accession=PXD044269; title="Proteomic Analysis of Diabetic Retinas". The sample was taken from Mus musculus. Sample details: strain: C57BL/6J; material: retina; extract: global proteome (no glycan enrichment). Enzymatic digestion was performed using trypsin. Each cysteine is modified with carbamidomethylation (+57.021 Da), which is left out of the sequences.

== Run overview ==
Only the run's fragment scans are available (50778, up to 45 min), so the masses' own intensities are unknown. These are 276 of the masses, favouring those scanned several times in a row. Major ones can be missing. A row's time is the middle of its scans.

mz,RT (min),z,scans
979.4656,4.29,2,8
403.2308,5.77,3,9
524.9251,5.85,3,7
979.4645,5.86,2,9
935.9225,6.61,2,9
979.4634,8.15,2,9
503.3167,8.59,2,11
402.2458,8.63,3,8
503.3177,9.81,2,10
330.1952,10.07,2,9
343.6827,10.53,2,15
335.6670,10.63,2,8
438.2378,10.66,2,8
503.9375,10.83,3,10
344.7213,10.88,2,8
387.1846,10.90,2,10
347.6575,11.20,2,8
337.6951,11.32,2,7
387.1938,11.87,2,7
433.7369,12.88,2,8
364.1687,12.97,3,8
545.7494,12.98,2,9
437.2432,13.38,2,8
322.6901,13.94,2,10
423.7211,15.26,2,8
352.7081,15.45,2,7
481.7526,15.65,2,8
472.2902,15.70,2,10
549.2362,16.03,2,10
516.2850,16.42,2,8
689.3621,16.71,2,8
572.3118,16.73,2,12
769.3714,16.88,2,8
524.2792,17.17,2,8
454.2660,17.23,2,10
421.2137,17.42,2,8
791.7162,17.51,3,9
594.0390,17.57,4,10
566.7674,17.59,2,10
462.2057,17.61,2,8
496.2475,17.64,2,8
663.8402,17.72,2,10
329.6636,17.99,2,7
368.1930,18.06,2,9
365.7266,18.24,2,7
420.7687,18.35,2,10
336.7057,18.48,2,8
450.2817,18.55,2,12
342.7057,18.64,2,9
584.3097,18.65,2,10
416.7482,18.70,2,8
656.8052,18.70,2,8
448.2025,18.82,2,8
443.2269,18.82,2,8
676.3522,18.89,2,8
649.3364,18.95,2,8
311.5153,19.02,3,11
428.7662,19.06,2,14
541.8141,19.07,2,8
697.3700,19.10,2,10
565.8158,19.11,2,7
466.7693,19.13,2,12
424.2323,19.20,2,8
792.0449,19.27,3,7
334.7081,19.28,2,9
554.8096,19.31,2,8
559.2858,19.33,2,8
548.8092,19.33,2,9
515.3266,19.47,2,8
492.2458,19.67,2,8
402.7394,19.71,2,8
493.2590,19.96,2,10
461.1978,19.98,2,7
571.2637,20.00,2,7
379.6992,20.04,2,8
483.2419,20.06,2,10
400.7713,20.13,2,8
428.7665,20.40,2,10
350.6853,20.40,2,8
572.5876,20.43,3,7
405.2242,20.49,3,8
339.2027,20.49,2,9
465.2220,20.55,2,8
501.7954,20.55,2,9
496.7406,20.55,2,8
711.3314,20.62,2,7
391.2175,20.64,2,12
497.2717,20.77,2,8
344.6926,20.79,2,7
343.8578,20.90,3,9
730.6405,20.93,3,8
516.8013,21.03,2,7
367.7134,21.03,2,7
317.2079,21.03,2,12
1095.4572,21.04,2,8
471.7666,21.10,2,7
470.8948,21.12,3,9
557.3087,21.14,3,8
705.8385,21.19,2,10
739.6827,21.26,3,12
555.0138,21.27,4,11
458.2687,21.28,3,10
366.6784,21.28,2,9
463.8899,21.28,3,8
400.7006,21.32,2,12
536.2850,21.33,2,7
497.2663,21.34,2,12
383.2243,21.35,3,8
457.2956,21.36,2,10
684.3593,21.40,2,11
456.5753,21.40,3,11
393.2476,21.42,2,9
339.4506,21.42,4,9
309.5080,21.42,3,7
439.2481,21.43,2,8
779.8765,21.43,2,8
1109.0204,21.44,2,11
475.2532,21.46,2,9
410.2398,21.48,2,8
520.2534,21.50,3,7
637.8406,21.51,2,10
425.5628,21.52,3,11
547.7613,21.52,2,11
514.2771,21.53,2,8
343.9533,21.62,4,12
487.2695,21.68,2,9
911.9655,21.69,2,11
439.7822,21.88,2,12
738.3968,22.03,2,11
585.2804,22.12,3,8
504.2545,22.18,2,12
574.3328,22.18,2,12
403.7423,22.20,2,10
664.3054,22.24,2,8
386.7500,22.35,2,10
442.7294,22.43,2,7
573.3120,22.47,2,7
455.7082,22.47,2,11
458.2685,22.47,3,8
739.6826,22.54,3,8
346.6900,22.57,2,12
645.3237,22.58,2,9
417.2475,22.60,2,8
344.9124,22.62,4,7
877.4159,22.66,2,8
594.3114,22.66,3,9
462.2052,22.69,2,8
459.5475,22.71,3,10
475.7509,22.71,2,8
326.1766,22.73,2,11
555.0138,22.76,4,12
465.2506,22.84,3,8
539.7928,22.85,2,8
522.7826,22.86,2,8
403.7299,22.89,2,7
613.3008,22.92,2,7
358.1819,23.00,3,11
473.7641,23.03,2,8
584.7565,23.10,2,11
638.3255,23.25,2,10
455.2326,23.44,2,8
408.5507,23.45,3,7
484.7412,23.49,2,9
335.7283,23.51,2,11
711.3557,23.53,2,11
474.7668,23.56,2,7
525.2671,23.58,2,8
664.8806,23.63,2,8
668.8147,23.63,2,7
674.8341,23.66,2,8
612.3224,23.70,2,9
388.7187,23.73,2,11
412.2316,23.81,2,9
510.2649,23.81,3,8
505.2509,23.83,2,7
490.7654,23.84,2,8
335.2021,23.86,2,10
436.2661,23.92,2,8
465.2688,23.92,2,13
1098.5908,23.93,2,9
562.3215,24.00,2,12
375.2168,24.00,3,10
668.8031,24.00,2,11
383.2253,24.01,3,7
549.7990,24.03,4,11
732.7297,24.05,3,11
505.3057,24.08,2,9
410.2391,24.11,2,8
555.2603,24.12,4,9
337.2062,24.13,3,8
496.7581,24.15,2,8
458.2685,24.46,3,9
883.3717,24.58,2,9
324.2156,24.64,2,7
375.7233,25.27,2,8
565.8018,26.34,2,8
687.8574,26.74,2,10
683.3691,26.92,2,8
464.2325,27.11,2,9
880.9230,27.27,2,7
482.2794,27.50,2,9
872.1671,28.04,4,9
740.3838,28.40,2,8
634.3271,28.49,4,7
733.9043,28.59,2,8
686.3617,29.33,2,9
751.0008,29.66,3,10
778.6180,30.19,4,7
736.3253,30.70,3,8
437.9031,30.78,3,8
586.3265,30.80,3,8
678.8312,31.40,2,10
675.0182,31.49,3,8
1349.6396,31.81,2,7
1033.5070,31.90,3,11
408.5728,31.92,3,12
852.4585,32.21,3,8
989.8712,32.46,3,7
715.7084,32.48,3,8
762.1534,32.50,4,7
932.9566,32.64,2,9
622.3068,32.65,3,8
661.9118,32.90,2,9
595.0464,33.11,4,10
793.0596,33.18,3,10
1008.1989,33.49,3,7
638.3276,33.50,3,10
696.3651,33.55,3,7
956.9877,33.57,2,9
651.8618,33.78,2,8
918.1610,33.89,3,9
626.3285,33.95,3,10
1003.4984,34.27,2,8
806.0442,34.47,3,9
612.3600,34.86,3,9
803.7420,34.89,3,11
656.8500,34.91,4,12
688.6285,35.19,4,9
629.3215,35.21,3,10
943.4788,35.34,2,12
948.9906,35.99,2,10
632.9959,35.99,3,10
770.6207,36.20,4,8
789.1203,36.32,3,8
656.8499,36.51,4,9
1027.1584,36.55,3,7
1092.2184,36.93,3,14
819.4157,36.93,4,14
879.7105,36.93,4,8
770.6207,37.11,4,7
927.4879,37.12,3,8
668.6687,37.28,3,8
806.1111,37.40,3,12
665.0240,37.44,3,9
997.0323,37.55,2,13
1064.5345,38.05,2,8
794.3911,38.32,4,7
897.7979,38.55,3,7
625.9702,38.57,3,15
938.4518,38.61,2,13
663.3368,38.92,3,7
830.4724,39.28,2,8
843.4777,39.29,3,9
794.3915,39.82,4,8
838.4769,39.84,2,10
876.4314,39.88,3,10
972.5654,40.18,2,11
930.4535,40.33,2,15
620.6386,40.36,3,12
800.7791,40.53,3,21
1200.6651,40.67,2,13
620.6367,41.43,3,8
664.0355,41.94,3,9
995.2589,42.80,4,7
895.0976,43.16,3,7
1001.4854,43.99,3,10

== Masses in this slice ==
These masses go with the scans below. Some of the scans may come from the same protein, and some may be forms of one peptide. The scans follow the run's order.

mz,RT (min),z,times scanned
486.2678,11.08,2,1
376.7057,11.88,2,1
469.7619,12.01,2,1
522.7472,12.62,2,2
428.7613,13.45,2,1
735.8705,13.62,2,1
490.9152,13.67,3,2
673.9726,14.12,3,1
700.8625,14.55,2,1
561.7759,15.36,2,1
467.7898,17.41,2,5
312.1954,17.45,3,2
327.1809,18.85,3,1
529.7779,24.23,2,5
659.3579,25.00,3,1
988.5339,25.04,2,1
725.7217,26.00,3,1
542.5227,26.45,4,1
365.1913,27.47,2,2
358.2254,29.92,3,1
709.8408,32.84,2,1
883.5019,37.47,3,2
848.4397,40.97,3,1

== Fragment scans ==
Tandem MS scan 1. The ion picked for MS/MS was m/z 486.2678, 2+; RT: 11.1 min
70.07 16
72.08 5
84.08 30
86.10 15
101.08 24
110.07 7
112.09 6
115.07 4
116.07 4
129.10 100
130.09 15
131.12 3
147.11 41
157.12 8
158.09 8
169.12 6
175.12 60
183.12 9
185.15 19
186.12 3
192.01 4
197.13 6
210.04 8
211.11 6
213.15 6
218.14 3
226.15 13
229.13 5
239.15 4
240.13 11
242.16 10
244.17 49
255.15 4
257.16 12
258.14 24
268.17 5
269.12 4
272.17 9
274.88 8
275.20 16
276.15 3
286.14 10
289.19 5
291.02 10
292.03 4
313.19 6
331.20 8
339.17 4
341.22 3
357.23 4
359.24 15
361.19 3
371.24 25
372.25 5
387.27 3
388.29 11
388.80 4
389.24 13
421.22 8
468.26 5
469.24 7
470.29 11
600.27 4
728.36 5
Ranked matches:
#1 RADAGEKPK, 90%
From: Glutamine--tRNA ligase (Qars1, Q8BML9)
Marked peaks:
y1	147.11
y2	244.17
b6	600.27
b7	728.36
y1-H2O	129.10
immonium P	70.07
immonium R-NH3	112.09

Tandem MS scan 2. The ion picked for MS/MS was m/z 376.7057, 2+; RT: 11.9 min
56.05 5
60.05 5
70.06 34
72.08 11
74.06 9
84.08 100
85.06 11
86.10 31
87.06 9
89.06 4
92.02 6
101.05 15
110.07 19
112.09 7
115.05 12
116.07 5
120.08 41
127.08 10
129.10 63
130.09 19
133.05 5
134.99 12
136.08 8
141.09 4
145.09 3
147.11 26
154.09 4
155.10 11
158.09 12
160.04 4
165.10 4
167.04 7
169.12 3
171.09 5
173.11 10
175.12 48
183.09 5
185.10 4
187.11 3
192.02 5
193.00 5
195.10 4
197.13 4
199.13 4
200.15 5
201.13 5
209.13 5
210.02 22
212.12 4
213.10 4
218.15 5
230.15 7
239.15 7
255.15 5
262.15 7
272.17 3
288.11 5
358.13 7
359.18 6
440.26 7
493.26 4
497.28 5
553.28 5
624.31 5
Ranked matches:
#1 KAGSFSR, 95%
From: Phospholipid transfer protein C2CD2L (C2cd2l, Q80X80)
Marked peaks:
y1	175.12
y2	262.15
y5	553.28
y6	624.31
y1-NH3	158.09
b3-H2O	239.15
immonium R-NH3	112.09
immonium F	120.08

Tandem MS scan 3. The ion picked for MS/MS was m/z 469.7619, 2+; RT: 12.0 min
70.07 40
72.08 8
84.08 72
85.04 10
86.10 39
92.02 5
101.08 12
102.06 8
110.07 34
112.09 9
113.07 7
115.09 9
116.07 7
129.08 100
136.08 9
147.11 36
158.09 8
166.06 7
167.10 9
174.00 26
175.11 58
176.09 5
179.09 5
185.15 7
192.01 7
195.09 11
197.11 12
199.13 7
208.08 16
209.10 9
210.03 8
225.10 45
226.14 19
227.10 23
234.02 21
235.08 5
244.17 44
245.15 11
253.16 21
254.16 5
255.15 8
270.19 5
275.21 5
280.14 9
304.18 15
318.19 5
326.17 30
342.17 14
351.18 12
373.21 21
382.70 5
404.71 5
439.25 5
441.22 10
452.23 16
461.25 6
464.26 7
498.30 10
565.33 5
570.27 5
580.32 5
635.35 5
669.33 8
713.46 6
Ranked matches:
#1 LRVEHER, 99%
From: Kinesin-1 heavy chain (Kif5b, Q61768)
Marked peaks:
y3	441.22
y4	570.27
y5	669.33
b2	270.19
b4	498.30
b5	635.35
b5^2	318.19
b6^2	382.70
y1-NH3	158.09
y5-H2O^2	326.17
y6-NH3^2	404.71
b2-NH3	253.16
precursor-NH3^2	461.25
immonium V	72.08
immonium L/I	86.10
immonium E	102.06
immonium H	110.07
immonium R-NH3	112.09

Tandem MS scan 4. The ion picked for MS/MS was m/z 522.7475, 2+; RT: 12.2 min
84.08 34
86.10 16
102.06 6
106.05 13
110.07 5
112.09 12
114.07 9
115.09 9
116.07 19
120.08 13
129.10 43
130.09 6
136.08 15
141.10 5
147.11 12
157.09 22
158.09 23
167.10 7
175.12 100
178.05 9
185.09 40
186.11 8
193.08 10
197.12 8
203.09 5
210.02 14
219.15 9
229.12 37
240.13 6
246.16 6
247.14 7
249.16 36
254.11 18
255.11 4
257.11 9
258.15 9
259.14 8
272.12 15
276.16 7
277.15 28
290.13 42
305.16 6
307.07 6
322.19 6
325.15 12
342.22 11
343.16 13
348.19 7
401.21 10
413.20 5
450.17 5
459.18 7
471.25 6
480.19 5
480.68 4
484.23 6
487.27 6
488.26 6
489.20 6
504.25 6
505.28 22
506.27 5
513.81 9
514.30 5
Ranked matches: not identified

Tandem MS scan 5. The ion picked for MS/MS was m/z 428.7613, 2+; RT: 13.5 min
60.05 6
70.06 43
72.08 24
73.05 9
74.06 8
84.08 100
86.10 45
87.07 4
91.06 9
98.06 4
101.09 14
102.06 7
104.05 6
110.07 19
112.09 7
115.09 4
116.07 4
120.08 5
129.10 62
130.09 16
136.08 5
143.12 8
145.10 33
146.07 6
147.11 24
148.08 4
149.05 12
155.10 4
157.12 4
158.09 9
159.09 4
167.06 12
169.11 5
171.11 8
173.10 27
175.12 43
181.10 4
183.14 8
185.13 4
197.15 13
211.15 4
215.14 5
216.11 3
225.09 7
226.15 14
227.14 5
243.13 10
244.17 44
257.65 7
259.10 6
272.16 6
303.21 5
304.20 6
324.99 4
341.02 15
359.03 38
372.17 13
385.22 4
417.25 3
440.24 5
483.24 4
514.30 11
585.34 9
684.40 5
Ranked matches:
#1 KLEEIPK, 45%
#2 anything else, 55%
From: 26S proteasome non-ATPase regulatory subunit 12 (Psmd12, Q9D8W5), if the peptide is right
Marked peaks:
y1	147.11
y2	244.17
y1-H2O	129.10
y1-NH3	130.09
y2-NH3	227.14
b4-NH3	483.24
internal LEE	372.17
immonium P	70.06
immonium L/I	86.10

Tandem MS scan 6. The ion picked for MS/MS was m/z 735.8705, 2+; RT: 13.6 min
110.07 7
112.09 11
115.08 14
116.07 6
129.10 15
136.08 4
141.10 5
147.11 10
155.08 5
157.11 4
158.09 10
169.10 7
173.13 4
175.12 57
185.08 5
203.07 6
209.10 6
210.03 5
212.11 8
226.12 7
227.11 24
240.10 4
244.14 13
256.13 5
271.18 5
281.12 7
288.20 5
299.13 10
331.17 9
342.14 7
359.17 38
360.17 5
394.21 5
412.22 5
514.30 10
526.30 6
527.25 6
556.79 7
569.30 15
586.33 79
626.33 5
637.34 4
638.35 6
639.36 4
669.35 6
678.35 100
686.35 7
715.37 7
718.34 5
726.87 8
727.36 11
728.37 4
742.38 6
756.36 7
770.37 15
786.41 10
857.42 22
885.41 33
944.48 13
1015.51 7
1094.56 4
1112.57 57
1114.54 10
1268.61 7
Ranked matches:
#1 DSRPASAAEPGGSLR, 99%
From: Phospholipid transfer protein C2CD2L (C2cd2l, Q80X80)
Marked peaks:
y1	175.12
y2	288.20
y6	586.33
y7	715.37
y8	786.41
y10	944.48
y11	1015.51
y12	1112.57
y12^2	556.79
y14^2	678.35
b2	203.07
b3	359.17
b5	527.25
b8	756.36
b9	885.41
y1-H2O	157.11
y1-NH3	158.09
y2-NH3	271.18
y6-NH3	569.30
y12-H2O	1094.56
y13-NH3^2	626.33
y14-H2O^2	669.35
b3-NH3	342.14
a3	331.17
a8	728.37
precursor-H2O^2	726.87
precursor-NH3^2	727.36
internal PA-CO	141.10
internal PG	155.08
internal PA	169.10
internal SR	244.14
internal PAS	256.13
internal PGGS	299.13
internal PGGSL	412.22
immonium R-NH3	112.09

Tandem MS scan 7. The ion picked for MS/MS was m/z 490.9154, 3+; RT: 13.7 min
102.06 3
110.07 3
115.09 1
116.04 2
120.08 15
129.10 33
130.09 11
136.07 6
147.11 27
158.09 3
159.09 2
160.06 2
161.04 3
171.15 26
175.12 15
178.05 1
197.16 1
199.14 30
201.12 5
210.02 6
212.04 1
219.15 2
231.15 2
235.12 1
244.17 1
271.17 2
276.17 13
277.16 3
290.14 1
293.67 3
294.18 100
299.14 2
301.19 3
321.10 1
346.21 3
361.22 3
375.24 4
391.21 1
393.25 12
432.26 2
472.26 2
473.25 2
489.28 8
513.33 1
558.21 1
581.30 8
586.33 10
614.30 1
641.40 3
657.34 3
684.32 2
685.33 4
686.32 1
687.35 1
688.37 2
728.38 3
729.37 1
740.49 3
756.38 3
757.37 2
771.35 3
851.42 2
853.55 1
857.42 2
Ranked matches:
#1 DSRPASAAEPGGSLR, 90%
From: Phospholipid transfer protein C2CD2L (C2cd2l, Q80X80)
Marked peaks:
y1	175.12
y3	375.24
y4	432.26
y5	489.28
y6	586.33
y6^2	293.67
b6	614.30
b7	685.33
y1-NH3	158.09
y2-NH3	271.17
y5-NH3	472.26
b6-NH3^2	299.14
a7	657.34
immonium E	102.06

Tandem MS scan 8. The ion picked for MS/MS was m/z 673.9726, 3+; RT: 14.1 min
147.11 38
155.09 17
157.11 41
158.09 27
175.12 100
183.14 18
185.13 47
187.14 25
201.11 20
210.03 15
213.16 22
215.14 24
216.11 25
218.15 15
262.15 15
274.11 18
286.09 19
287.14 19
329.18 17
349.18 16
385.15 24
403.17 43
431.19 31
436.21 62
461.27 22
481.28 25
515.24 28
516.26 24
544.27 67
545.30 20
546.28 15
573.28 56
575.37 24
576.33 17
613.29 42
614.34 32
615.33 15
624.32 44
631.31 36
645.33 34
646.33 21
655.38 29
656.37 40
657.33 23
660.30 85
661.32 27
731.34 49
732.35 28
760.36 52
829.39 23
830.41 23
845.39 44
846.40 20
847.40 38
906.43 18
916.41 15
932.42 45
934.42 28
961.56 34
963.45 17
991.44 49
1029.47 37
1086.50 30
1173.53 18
Ranked matches:
#1 M(ox)TTVLSE(-h2o)SSGPSNASHSSSR, 25%
#2 M(ox)TTVLSES(-h2o)SGPSNASHSSSR, 15%
#3 M(ox)T(-h2o)TVLSESSGPSNASHSSSR, 15%
#4 M(ox)TT(-h2o)VLSESSGPSNASHSSSR, 15%
#5 anything else, 30%
From: Phospholipid transfer protein C2CD2L (C2cd2l, Q80X80), if the peptide is right
Marked peaks (top candidate):
y1	175.12
y2	262.15
y3	349.18
y4	436.21
y5	573.28
y5^2	287.14
y6	660.30
y7	731.34
y8	845.39
y9	932.42
y10	1029.47
y10^2	515.24
y11	1086.50
y12	1173.53
b7	760.36
b9	934.42
b10	991.44
y1-NH3	158.09
b4-H2O	431.19
b5-H2O	544.27
b6-H2O	631.31
b8-H2O	829.39
b9-H2O	916.41
a9	906.43
internal VL	213.16

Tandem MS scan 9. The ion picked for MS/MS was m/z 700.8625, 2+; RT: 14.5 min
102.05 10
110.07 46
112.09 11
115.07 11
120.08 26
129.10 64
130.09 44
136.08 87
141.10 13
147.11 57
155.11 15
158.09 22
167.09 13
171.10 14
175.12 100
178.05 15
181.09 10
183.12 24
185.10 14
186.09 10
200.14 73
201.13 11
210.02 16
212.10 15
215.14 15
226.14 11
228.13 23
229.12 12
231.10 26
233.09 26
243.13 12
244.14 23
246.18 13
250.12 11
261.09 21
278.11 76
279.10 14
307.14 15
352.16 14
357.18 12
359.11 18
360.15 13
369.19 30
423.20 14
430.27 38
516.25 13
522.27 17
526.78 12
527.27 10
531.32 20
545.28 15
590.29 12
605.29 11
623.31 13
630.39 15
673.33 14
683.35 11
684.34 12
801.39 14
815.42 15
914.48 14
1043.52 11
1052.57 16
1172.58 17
Ranked matches:
#1 YNAPTSHVTPSVK, 99%
From: C-Jun-amino-terminal kinase-interacting protein 4 (Spag9, Q58A65)
Marked peaks:
y1	147.11
y2	246.18
y4	430.27
y5	531.32
y6	630.39
y10	1052.57
y10^2	526.78
b2	278.11
y1-NH3	130.09
b2-NH3	261.09
a2	250.12
internal PTSH	423.20
internal PTSHV	522.27
immonium H	110.07
immonium Y	136.08

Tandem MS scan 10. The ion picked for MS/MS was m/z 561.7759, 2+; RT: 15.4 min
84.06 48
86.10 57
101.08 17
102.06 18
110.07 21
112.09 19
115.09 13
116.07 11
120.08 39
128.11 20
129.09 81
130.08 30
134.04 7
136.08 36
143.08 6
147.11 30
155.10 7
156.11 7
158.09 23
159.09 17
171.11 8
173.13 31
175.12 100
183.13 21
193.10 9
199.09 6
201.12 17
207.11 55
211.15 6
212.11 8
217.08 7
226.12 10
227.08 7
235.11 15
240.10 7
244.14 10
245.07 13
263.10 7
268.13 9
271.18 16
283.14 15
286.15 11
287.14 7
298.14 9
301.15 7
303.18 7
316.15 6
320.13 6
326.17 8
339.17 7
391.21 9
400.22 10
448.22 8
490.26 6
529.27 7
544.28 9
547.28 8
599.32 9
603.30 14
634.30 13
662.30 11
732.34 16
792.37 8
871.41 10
Ranked matches:
#1 SFRENWQR, 99%
From: Phospholipid transfer protein C2CD2L (C2cd2l, Q80X80)
Marked peaks:
y1	175.12
y2	303.18
y4	603.30
y5	732.34
b2	235.11
b3	391.21
b5	634.30
y1-NH3	158.09
y2-NH3	286.15
y6-NH3	871.41
a2	207.11
immonium E	102.06
immonium R-NH3	112.09
immonium F	120.08
immonium W	159.09

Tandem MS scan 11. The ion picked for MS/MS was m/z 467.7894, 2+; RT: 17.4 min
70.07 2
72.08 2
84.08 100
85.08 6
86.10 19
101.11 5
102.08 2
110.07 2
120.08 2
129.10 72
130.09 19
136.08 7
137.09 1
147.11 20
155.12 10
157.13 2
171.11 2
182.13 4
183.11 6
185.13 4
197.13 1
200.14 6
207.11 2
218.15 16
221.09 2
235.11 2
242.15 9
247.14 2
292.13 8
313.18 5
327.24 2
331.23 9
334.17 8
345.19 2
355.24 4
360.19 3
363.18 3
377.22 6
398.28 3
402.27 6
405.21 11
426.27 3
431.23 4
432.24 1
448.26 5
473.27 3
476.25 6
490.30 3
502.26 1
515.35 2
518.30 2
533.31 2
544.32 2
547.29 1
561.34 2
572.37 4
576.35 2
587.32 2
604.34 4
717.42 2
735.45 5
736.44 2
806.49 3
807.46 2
Ranked matches:
#1 KAYGLALAK, 99%
From: Transketolase (Tkt, P40142)
Marked peaks:
y1	147.11
y2	218.15
y3	331.23
y4	402.27
y5	515.35
y6	572.37
y7	735.45
y8	806.49
b2	200.14
b5	533.31
b6	604.34
b7	717.42
y1-H2O	129.10
b2-H2O	182.13
b2-NH3	183.11
b3-H2O	345.19
b6-NH3	587.32
a1	101.11
a6	576.35
internal GLA	242.15
internal AYG	292.13
internal YGL	334.17
internal GLAL	355.24
internal AYGL	405.21
immonium K-NH3	84.08
immonium L/I	86.10
immonium Y	136.08

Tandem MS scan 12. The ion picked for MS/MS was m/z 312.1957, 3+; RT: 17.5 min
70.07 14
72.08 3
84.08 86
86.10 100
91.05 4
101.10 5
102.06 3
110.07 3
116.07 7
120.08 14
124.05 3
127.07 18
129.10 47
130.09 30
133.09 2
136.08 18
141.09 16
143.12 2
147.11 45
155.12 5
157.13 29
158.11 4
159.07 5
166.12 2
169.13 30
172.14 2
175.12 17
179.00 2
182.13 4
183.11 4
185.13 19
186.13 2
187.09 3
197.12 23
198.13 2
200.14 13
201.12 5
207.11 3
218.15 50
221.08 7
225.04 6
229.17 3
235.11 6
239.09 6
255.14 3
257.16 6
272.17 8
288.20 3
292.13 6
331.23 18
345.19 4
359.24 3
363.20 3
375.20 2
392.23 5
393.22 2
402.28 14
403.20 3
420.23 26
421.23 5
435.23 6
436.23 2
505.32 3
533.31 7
The same neutral mass as scan 11, at another charge and at about the same time. Shared peaks include scan 11's b2, b5, y1, y2 and y3.
Ranked matches:
#1 KAYGLALAK, 99%
From: Transketolase (Tkt, P40142)
Marked peaks:
y1	147.11
y2	218.15
y3	331.23
y3^2	166.12
b2	200.14
b3	363.20
b5	533.31
y1-H2O	129.10
y1-NH3	130.09
y2-NH3	201.12
b2-H2O	182.13
b2-NH3	183.11
b3-H2O	345.19
b4-NH3	403.20
a2	172.14
a5	505.32
internal AY-CO	207.11
internal AY	235.11
internal AYG	292.13
immonium K-NH3	84.08
immonium L/I	86.10
immonium Y	136.08

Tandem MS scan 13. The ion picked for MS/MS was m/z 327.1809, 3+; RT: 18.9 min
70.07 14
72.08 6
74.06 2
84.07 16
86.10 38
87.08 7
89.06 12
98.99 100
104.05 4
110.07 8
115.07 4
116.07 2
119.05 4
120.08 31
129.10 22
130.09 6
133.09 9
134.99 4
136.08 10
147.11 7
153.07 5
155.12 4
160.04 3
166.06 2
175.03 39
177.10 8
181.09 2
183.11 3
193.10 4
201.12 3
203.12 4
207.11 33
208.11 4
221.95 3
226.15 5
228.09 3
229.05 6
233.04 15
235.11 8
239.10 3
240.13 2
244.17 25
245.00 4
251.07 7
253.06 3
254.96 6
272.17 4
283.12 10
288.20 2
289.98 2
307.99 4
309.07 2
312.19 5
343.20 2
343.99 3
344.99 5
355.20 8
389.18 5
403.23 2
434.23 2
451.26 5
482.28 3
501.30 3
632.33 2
Ranked matches:
#1 LSFMKEPK, 98%
From: Ankyrin-2 (Ank2, Q8C8R3)
Marked peaks:
y1	147.11
y1^2	74.06
y2	244.17
y4	501.30
y5	632.33
b2	201.12
y1-H2O	129.10
y1-NH3	130.09
y2-H2O	226.15
y3-H2O	355.20
b2-H2O	183.11
internal MKE	389.18
immonium P	70.07
immonium L/I	86.10
immonium M	104.05
immonium F	120.08

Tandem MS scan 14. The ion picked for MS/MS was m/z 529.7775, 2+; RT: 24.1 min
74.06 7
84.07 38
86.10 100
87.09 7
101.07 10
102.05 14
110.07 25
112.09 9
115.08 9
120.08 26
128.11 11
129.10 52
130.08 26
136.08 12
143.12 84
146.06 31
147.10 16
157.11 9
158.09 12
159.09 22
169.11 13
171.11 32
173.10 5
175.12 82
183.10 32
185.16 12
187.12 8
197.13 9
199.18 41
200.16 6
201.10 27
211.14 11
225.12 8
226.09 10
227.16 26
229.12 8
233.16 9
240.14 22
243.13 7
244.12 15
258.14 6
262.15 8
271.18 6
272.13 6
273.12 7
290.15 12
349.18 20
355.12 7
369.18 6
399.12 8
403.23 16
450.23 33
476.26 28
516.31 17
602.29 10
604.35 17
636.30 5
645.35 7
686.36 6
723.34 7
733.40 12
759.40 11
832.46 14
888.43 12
Ranked matches:
#1 AVENELLDR, 99%
From: Glutathione synthetase (Gss, P51855)
Marked peaks:
y1	175.12
y2	290.15
y3	403.23
y4	516.31
y5	645.35
y6	759.40
y7	888.43
b2	171.11
y1-H2O	157.11
y1-NH3	158.09
y2-NH3	273.12
a2	143.12
immonium L/I	86.10
immonium E	102.05
immonium R-NH3	112.09
Probable second peptide in the scan: IIVEKPFGR (2+), giving y4 476.26, y5 604.35, y6 733.40, y7 832.46

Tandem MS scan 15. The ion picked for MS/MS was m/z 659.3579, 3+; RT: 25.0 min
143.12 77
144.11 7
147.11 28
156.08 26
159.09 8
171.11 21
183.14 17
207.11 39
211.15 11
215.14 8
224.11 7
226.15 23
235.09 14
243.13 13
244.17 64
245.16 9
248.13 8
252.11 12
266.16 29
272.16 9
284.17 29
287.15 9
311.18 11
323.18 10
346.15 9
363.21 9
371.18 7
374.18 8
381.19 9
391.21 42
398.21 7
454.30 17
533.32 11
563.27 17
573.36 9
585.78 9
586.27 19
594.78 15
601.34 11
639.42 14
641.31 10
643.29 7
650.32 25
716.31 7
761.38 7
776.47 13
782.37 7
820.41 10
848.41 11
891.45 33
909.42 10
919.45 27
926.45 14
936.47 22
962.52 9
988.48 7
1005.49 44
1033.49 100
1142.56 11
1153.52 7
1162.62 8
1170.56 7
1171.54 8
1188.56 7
Ranked matches:
#1 GITGIEDKEAWHGKPLPK, 90%
From: Transketolase (Tkt, P40142)
Marked peaks:
y1	147.11
y2	244.17
y4	454.30
y6	639.42
y7	776.47
y10	1162.62
b2	171.11
b3	272.16
y2-H2O	226.15
b4-H2O	311.18
b9-NH3	926.45
a2	143.12
internal HGK	323.18

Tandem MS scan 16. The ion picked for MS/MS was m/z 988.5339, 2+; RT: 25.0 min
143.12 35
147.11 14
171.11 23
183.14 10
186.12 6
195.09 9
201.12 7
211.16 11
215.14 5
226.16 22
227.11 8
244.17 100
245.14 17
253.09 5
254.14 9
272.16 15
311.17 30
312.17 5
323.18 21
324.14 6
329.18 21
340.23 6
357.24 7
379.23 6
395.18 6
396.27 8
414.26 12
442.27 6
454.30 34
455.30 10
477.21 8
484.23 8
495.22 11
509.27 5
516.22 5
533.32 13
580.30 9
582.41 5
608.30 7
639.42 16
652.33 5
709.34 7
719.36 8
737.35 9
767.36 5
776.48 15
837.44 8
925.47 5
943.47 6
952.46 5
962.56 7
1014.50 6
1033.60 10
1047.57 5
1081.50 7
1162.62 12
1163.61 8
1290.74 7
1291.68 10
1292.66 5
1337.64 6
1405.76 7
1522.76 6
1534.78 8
Same neutral mass as scan 15, at another charge and at about the same time. Shared peaks include that scan's b2, b3, y1, y2, y4, y6, y7 and y10.
Ranked matches:
#1 GITGIEDKEAWHGKPLPK, 99%
From: Transketolase (Tkt, P40142)
Marked peaks:
y1	147.11
y2	244.17
y4	454.30
y6	639.42
y7	776.48
y8	962.56
y9	1033.60
y10	1162.62
y11	1290.74
y12	1405.76
y13	1534.78
b2	171.11
b3	272.16
b4	329.18
b5	442.27
b9	943.47
b10	1014.50
b12	1337.64
b14	1522.76
y2-H2O	226.16
y3-NH3	340.23
b4-H2O	311.17
b9-H2O	925.47
a2	143.12
internal HG	195.09
internal IT	215.14
internal AWH	395.18
internal WHGK	509.27

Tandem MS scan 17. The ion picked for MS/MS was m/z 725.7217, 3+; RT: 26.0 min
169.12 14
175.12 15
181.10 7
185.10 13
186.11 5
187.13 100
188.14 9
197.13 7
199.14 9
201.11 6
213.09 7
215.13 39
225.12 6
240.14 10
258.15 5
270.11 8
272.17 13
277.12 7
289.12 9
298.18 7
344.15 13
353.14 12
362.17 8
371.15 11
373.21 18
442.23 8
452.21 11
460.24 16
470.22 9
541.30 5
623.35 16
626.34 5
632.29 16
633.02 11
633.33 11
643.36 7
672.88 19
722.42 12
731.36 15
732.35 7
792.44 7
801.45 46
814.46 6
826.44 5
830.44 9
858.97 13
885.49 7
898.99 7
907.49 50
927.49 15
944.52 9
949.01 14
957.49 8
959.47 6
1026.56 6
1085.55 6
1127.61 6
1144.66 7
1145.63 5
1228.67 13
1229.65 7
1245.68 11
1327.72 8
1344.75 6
Ranked matches:
#1 TIM(ox)PDGTVVTTVTTVQSRPR, 99%
From: Phospholipid transfer protein C2CD2L (C2cd2l, Q80X80)
Marked peaks:
y1	175.12
y2	272.17
y5	643.36
y8	944.52
y10	1144.66
y11	1245.68
y11^2	623.35
y12	1344.75
y12^2	672.88
y13^2	722.42
y15^2	801.45
y16^2	858.97
y17^2	907.49
b3	362.17
y5-NH3	626.34
y7-NH3	826.44
y8-NH3	927.49
y9-NH3	1026.56
y10-NH3	1127.61
y11-NH3	1228.67
y12-NH3	1327.72
y15-H2O^2	792.44
y17-NH3^2	898.99
b2-H2O	197.13
b3-CH4SO	298.18
internal GTV-H2O	240.14
internal GTV	258.15

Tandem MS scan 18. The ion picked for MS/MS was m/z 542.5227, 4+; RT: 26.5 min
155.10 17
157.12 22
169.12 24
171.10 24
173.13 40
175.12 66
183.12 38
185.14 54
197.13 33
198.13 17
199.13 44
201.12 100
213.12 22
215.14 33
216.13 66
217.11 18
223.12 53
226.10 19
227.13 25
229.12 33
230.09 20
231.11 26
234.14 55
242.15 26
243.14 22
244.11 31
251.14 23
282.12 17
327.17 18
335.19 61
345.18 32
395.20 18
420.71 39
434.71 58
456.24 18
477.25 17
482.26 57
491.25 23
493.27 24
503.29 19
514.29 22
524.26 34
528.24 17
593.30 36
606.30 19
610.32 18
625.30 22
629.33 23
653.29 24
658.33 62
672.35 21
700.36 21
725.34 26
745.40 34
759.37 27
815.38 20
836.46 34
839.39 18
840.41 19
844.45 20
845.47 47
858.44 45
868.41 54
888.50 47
Ranked matches:
#1 SKEIESGHIFTVNDQFTSK, 99%
From: Cullin-3 (Cul3, Q9JLV5)
Marked peaks:
y2	234.14
y3	335.19
y4	482.26
y5	610.32
y6	725.34
y7	839.39
b2	216.13
b3	345.18
b8	868.41
b8^2	434.71
b9^2	491.25
y5-NH3	593.30
b2-H2O	198.13
b3-H2O	327.17
internal SGH	282.12
internal SGHI	395.20

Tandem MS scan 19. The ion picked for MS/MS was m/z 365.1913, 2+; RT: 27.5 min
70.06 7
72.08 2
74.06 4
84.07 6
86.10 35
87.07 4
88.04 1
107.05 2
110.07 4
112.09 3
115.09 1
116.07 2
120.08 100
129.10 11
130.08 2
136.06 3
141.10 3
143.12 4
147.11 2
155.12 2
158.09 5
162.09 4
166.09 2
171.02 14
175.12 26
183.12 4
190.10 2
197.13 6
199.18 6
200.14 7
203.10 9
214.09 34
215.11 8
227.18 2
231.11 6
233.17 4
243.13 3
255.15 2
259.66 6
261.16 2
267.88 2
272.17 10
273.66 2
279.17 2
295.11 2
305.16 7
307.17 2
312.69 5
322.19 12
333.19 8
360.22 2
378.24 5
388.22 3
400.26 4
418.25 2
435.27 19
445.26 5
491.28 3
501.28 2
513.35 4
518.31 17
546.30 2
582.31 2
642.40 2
Ranked matches: no confident match

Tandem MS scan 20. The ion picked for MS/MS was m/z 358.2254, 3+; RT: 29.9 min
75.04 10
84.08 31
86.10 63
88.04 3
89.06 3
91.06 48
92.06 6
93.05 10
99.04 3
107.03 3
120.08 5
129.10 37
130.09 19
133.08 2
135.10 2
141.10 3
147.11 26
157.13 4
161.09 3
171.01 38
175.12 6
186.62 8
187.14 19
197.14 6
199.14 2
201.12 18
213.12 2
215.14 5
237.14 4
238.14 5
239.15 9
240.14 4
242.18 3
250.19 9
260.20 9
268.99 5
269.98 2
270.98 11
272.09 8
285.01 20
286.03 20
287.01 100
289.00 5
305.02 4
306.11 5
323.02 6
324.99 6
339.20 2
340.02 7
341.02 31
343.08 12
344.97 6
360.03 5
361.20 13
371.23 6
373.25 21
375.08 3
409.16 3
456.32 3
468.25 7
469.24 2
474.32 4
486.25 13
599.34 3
Ranked matches:
#1 DLKEILTLK, 95%
From: DCC-interacting protein 13-alpha (Appl1, Q8K3H0)
Marked peaks:
y1	147.11
y2	260.20
y4	474.32
b4	486.25
b5	599.34
y1-H2O	129.10
y1-NH3	130.09
y2-H2O	242.18
y4-H2O	456.32
b3-H2O	339.20
b4-H2O	468.25
a1	88.04
a2	201.12
internal LKE	371.23
immonium K-NH3	84.08
immonium L/I	86.10

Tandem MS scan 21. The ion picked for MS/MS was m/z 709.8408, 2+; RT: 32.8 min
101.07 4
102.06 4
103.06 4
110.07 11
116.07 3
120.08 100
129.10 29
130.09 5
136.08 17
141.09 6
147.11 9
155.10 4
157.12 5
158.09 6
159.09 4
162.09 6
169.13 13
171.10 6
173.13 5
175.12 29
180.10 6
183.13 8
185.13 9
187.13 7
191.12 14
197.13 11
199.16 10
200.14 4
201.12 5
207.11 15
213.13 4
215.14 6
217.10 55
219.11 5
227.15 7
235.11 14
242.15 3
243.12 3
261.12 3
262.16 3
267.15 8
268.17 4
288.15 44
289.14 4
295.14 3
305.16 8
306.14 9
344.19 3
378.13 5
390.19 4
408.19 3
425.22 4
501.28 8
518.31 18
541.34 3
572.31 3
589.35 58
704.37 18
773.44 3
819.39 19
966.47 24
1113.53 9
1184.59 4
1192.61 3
Ranked matches:
#1 FSAFFDDAPVFR, 99%
From: Pre-mRNA-splicing factor ATP-dependent RNA helicase DHX16 (Dhx16, Q921Y1)
Marked peaks:
y1	175.12
y4	518.31
y5	589.35
y6	704.37
y7	819.39
y8	966.47
y9	1113.53
y10	1184.59
b2	235.11
b3	306.14
y1-NH3	158.09
y2-NH3	305.16
y4-NH3	501.28
b2-H2O	217.10
a2	207.11
internal AF-CO	191.12
internal PV	197.13
internal AF	219.11
internal FF-CO	267.15
internal APV	268.17
internal FF	295.14
internal PVF	344.19
immonium F	120.08

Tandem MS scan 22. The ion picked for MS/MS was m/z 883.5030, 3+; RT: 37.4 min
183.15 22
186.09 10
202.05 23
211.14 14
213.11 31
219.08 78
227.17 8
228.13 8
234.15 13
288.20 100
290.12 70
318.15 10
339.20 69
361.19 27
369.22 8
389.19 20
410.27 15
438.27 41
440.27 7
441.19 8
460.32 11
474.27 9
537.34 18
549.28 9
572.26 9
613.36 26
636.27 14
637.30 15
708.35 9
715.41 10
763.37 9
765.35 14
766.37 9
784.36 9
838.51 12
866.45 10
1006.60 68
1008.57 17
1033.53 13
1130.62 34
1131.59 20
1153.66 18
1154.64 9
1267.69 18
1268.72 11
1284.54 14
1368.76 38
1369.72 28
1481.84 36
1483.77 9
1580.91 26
Ranked matches:
#1 AM(ox)AVLEPLQVVITNFPAPKPLDIR, 90%
From: Glutamine--tRNA ligase (Qars1, Q8BML9)
Marked peaks:
y2	288.20
y5	613.36
y7	838.51
y9	1006.60
y10	1153.66
y12	1368.76
y13	1481.84
y14	1580.91
b2	219.08
b3	290.12
b4	389.19
b5-CH4SO	438.27
internal PL-CO	183.15
internal PL	211.14
internal QV	228.13
internal M(ox)AV	318.15
internal PLQ	339.20

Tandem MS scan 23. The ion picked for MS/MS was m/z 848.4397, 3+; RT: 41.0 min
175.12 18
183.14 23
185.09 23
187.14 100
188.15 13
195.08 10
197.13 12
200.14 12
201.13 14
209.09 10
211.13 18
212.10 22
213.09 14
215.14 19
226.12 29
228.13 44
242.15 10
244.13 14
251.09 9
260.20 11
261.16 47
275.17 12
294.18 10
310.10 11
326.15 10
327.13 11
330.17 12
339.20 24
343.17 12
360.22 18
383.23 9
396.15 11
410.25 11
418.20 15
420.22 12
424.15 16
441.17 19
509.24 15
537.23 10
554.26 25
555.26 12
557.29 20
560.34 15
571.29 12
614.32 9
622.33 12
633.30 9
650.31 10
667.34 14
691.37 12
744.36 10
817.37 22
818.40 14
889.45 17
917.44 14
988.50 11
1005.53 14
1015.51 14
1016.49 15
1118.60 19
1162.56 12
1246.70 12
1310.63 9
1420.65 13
Ranked matches:
#1 DPNNLLNDWSQKLNSLMSLVNK, 99%
From: 26S proteasome non-ATPase regulatory subunit 12 (Psmd12, Q9D8W5)
Marked peaks:
y2	261.16
y3	360.22
y5	560.34
y6	691.37
y9	1005.53
y11	1246.70
b2	213.09
b3	327.13
b4	441.17
b5	554.26
b6	667.34
y2-NH3	244.13
y9-NH3	988.50
b2-H2O	195.08
b3-NH3	310.10
b4-NH3	424.15
b5-NH3	537.23
b6-NH3	650.31
b14-NH3^2	818.40
a2	185.09
internal PNN	326.15

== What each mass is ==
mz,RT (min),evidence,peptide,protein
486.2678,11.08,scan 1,RADAGEKPK,Qars1
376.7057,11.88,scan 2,KAGSFSR,C2cd2l
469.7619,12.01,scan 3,LRVEHER,Kif5b
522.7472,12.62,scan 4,unassigned,-
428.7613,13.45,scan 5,KLEEIPK (only a guess),"Psmd12, if the peptide is right"
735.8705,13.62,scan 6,DSRPASAAEPGGSLR,C2cd2l
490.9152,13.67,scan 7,DSRPASAAEPGGSLR,C2cd2l
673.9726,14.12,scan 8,M(ox)TTVLSE(-h2o)SSGPSNASHSSSR (only a guess),"C2cd2l, if the peptide is right"
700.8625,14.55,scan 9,YNAPTSHVTPSVK,Spag9
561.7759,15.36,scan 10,SFRENWQR,C2cd2l
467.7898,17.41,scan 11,KAYGLALAK,Tkt
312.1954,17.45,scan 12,KAYGLALAK,Tkt
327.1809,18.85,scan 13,LSFMKEPK,Ank2
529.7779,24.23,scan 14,AVENELLDR,Gss
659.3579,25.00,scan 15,GITGIEDKEAWHGKPLPK,Tkt
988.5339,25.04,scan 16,GITGIEDKEAWHGKPLPK,Tkt
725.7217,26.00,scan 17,TIM(ox)PDGTVVTTVTTVQSRPR,C2cd2l
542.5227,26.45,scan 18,SKEIESGHIFTVNDQFTSK,Cul3
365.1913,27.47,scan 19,unassigned,-
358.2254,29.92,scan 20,DLKEILTLK,Appl1
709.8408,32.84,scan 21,FSAFFDDAPVFR,Dhx16
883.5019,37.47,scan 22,AM(ox)AVLEPLQVVITNFPAPKPLDIR,Qars1
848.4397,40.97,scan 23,DPNNLLNDWSQKLNSLMSLVNK,Psmd12

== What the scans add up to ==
- Scans 1 and 22: 2 peptides of Glutamine--tRNA ligase (Qars1, Q8BML9). These scans cover residues 568-591 and 667-675 of its 775 residues.
- Scans 2, 6, 7, 10 and 17: 4 peptides of Phospholipid transfer protein C2CD2L (C2cd2l, Q80X80). These scans cover residues 47-61, 97-104, 438-457 and 678-684 of its 706 residues. Scan 8 may belong here too.
- Scans 11, 12, 15 and 16: 2 peptides of Transketolase (Tkt, P40142). These scans cover residues 247-264 and 319-327 of its 623 residues.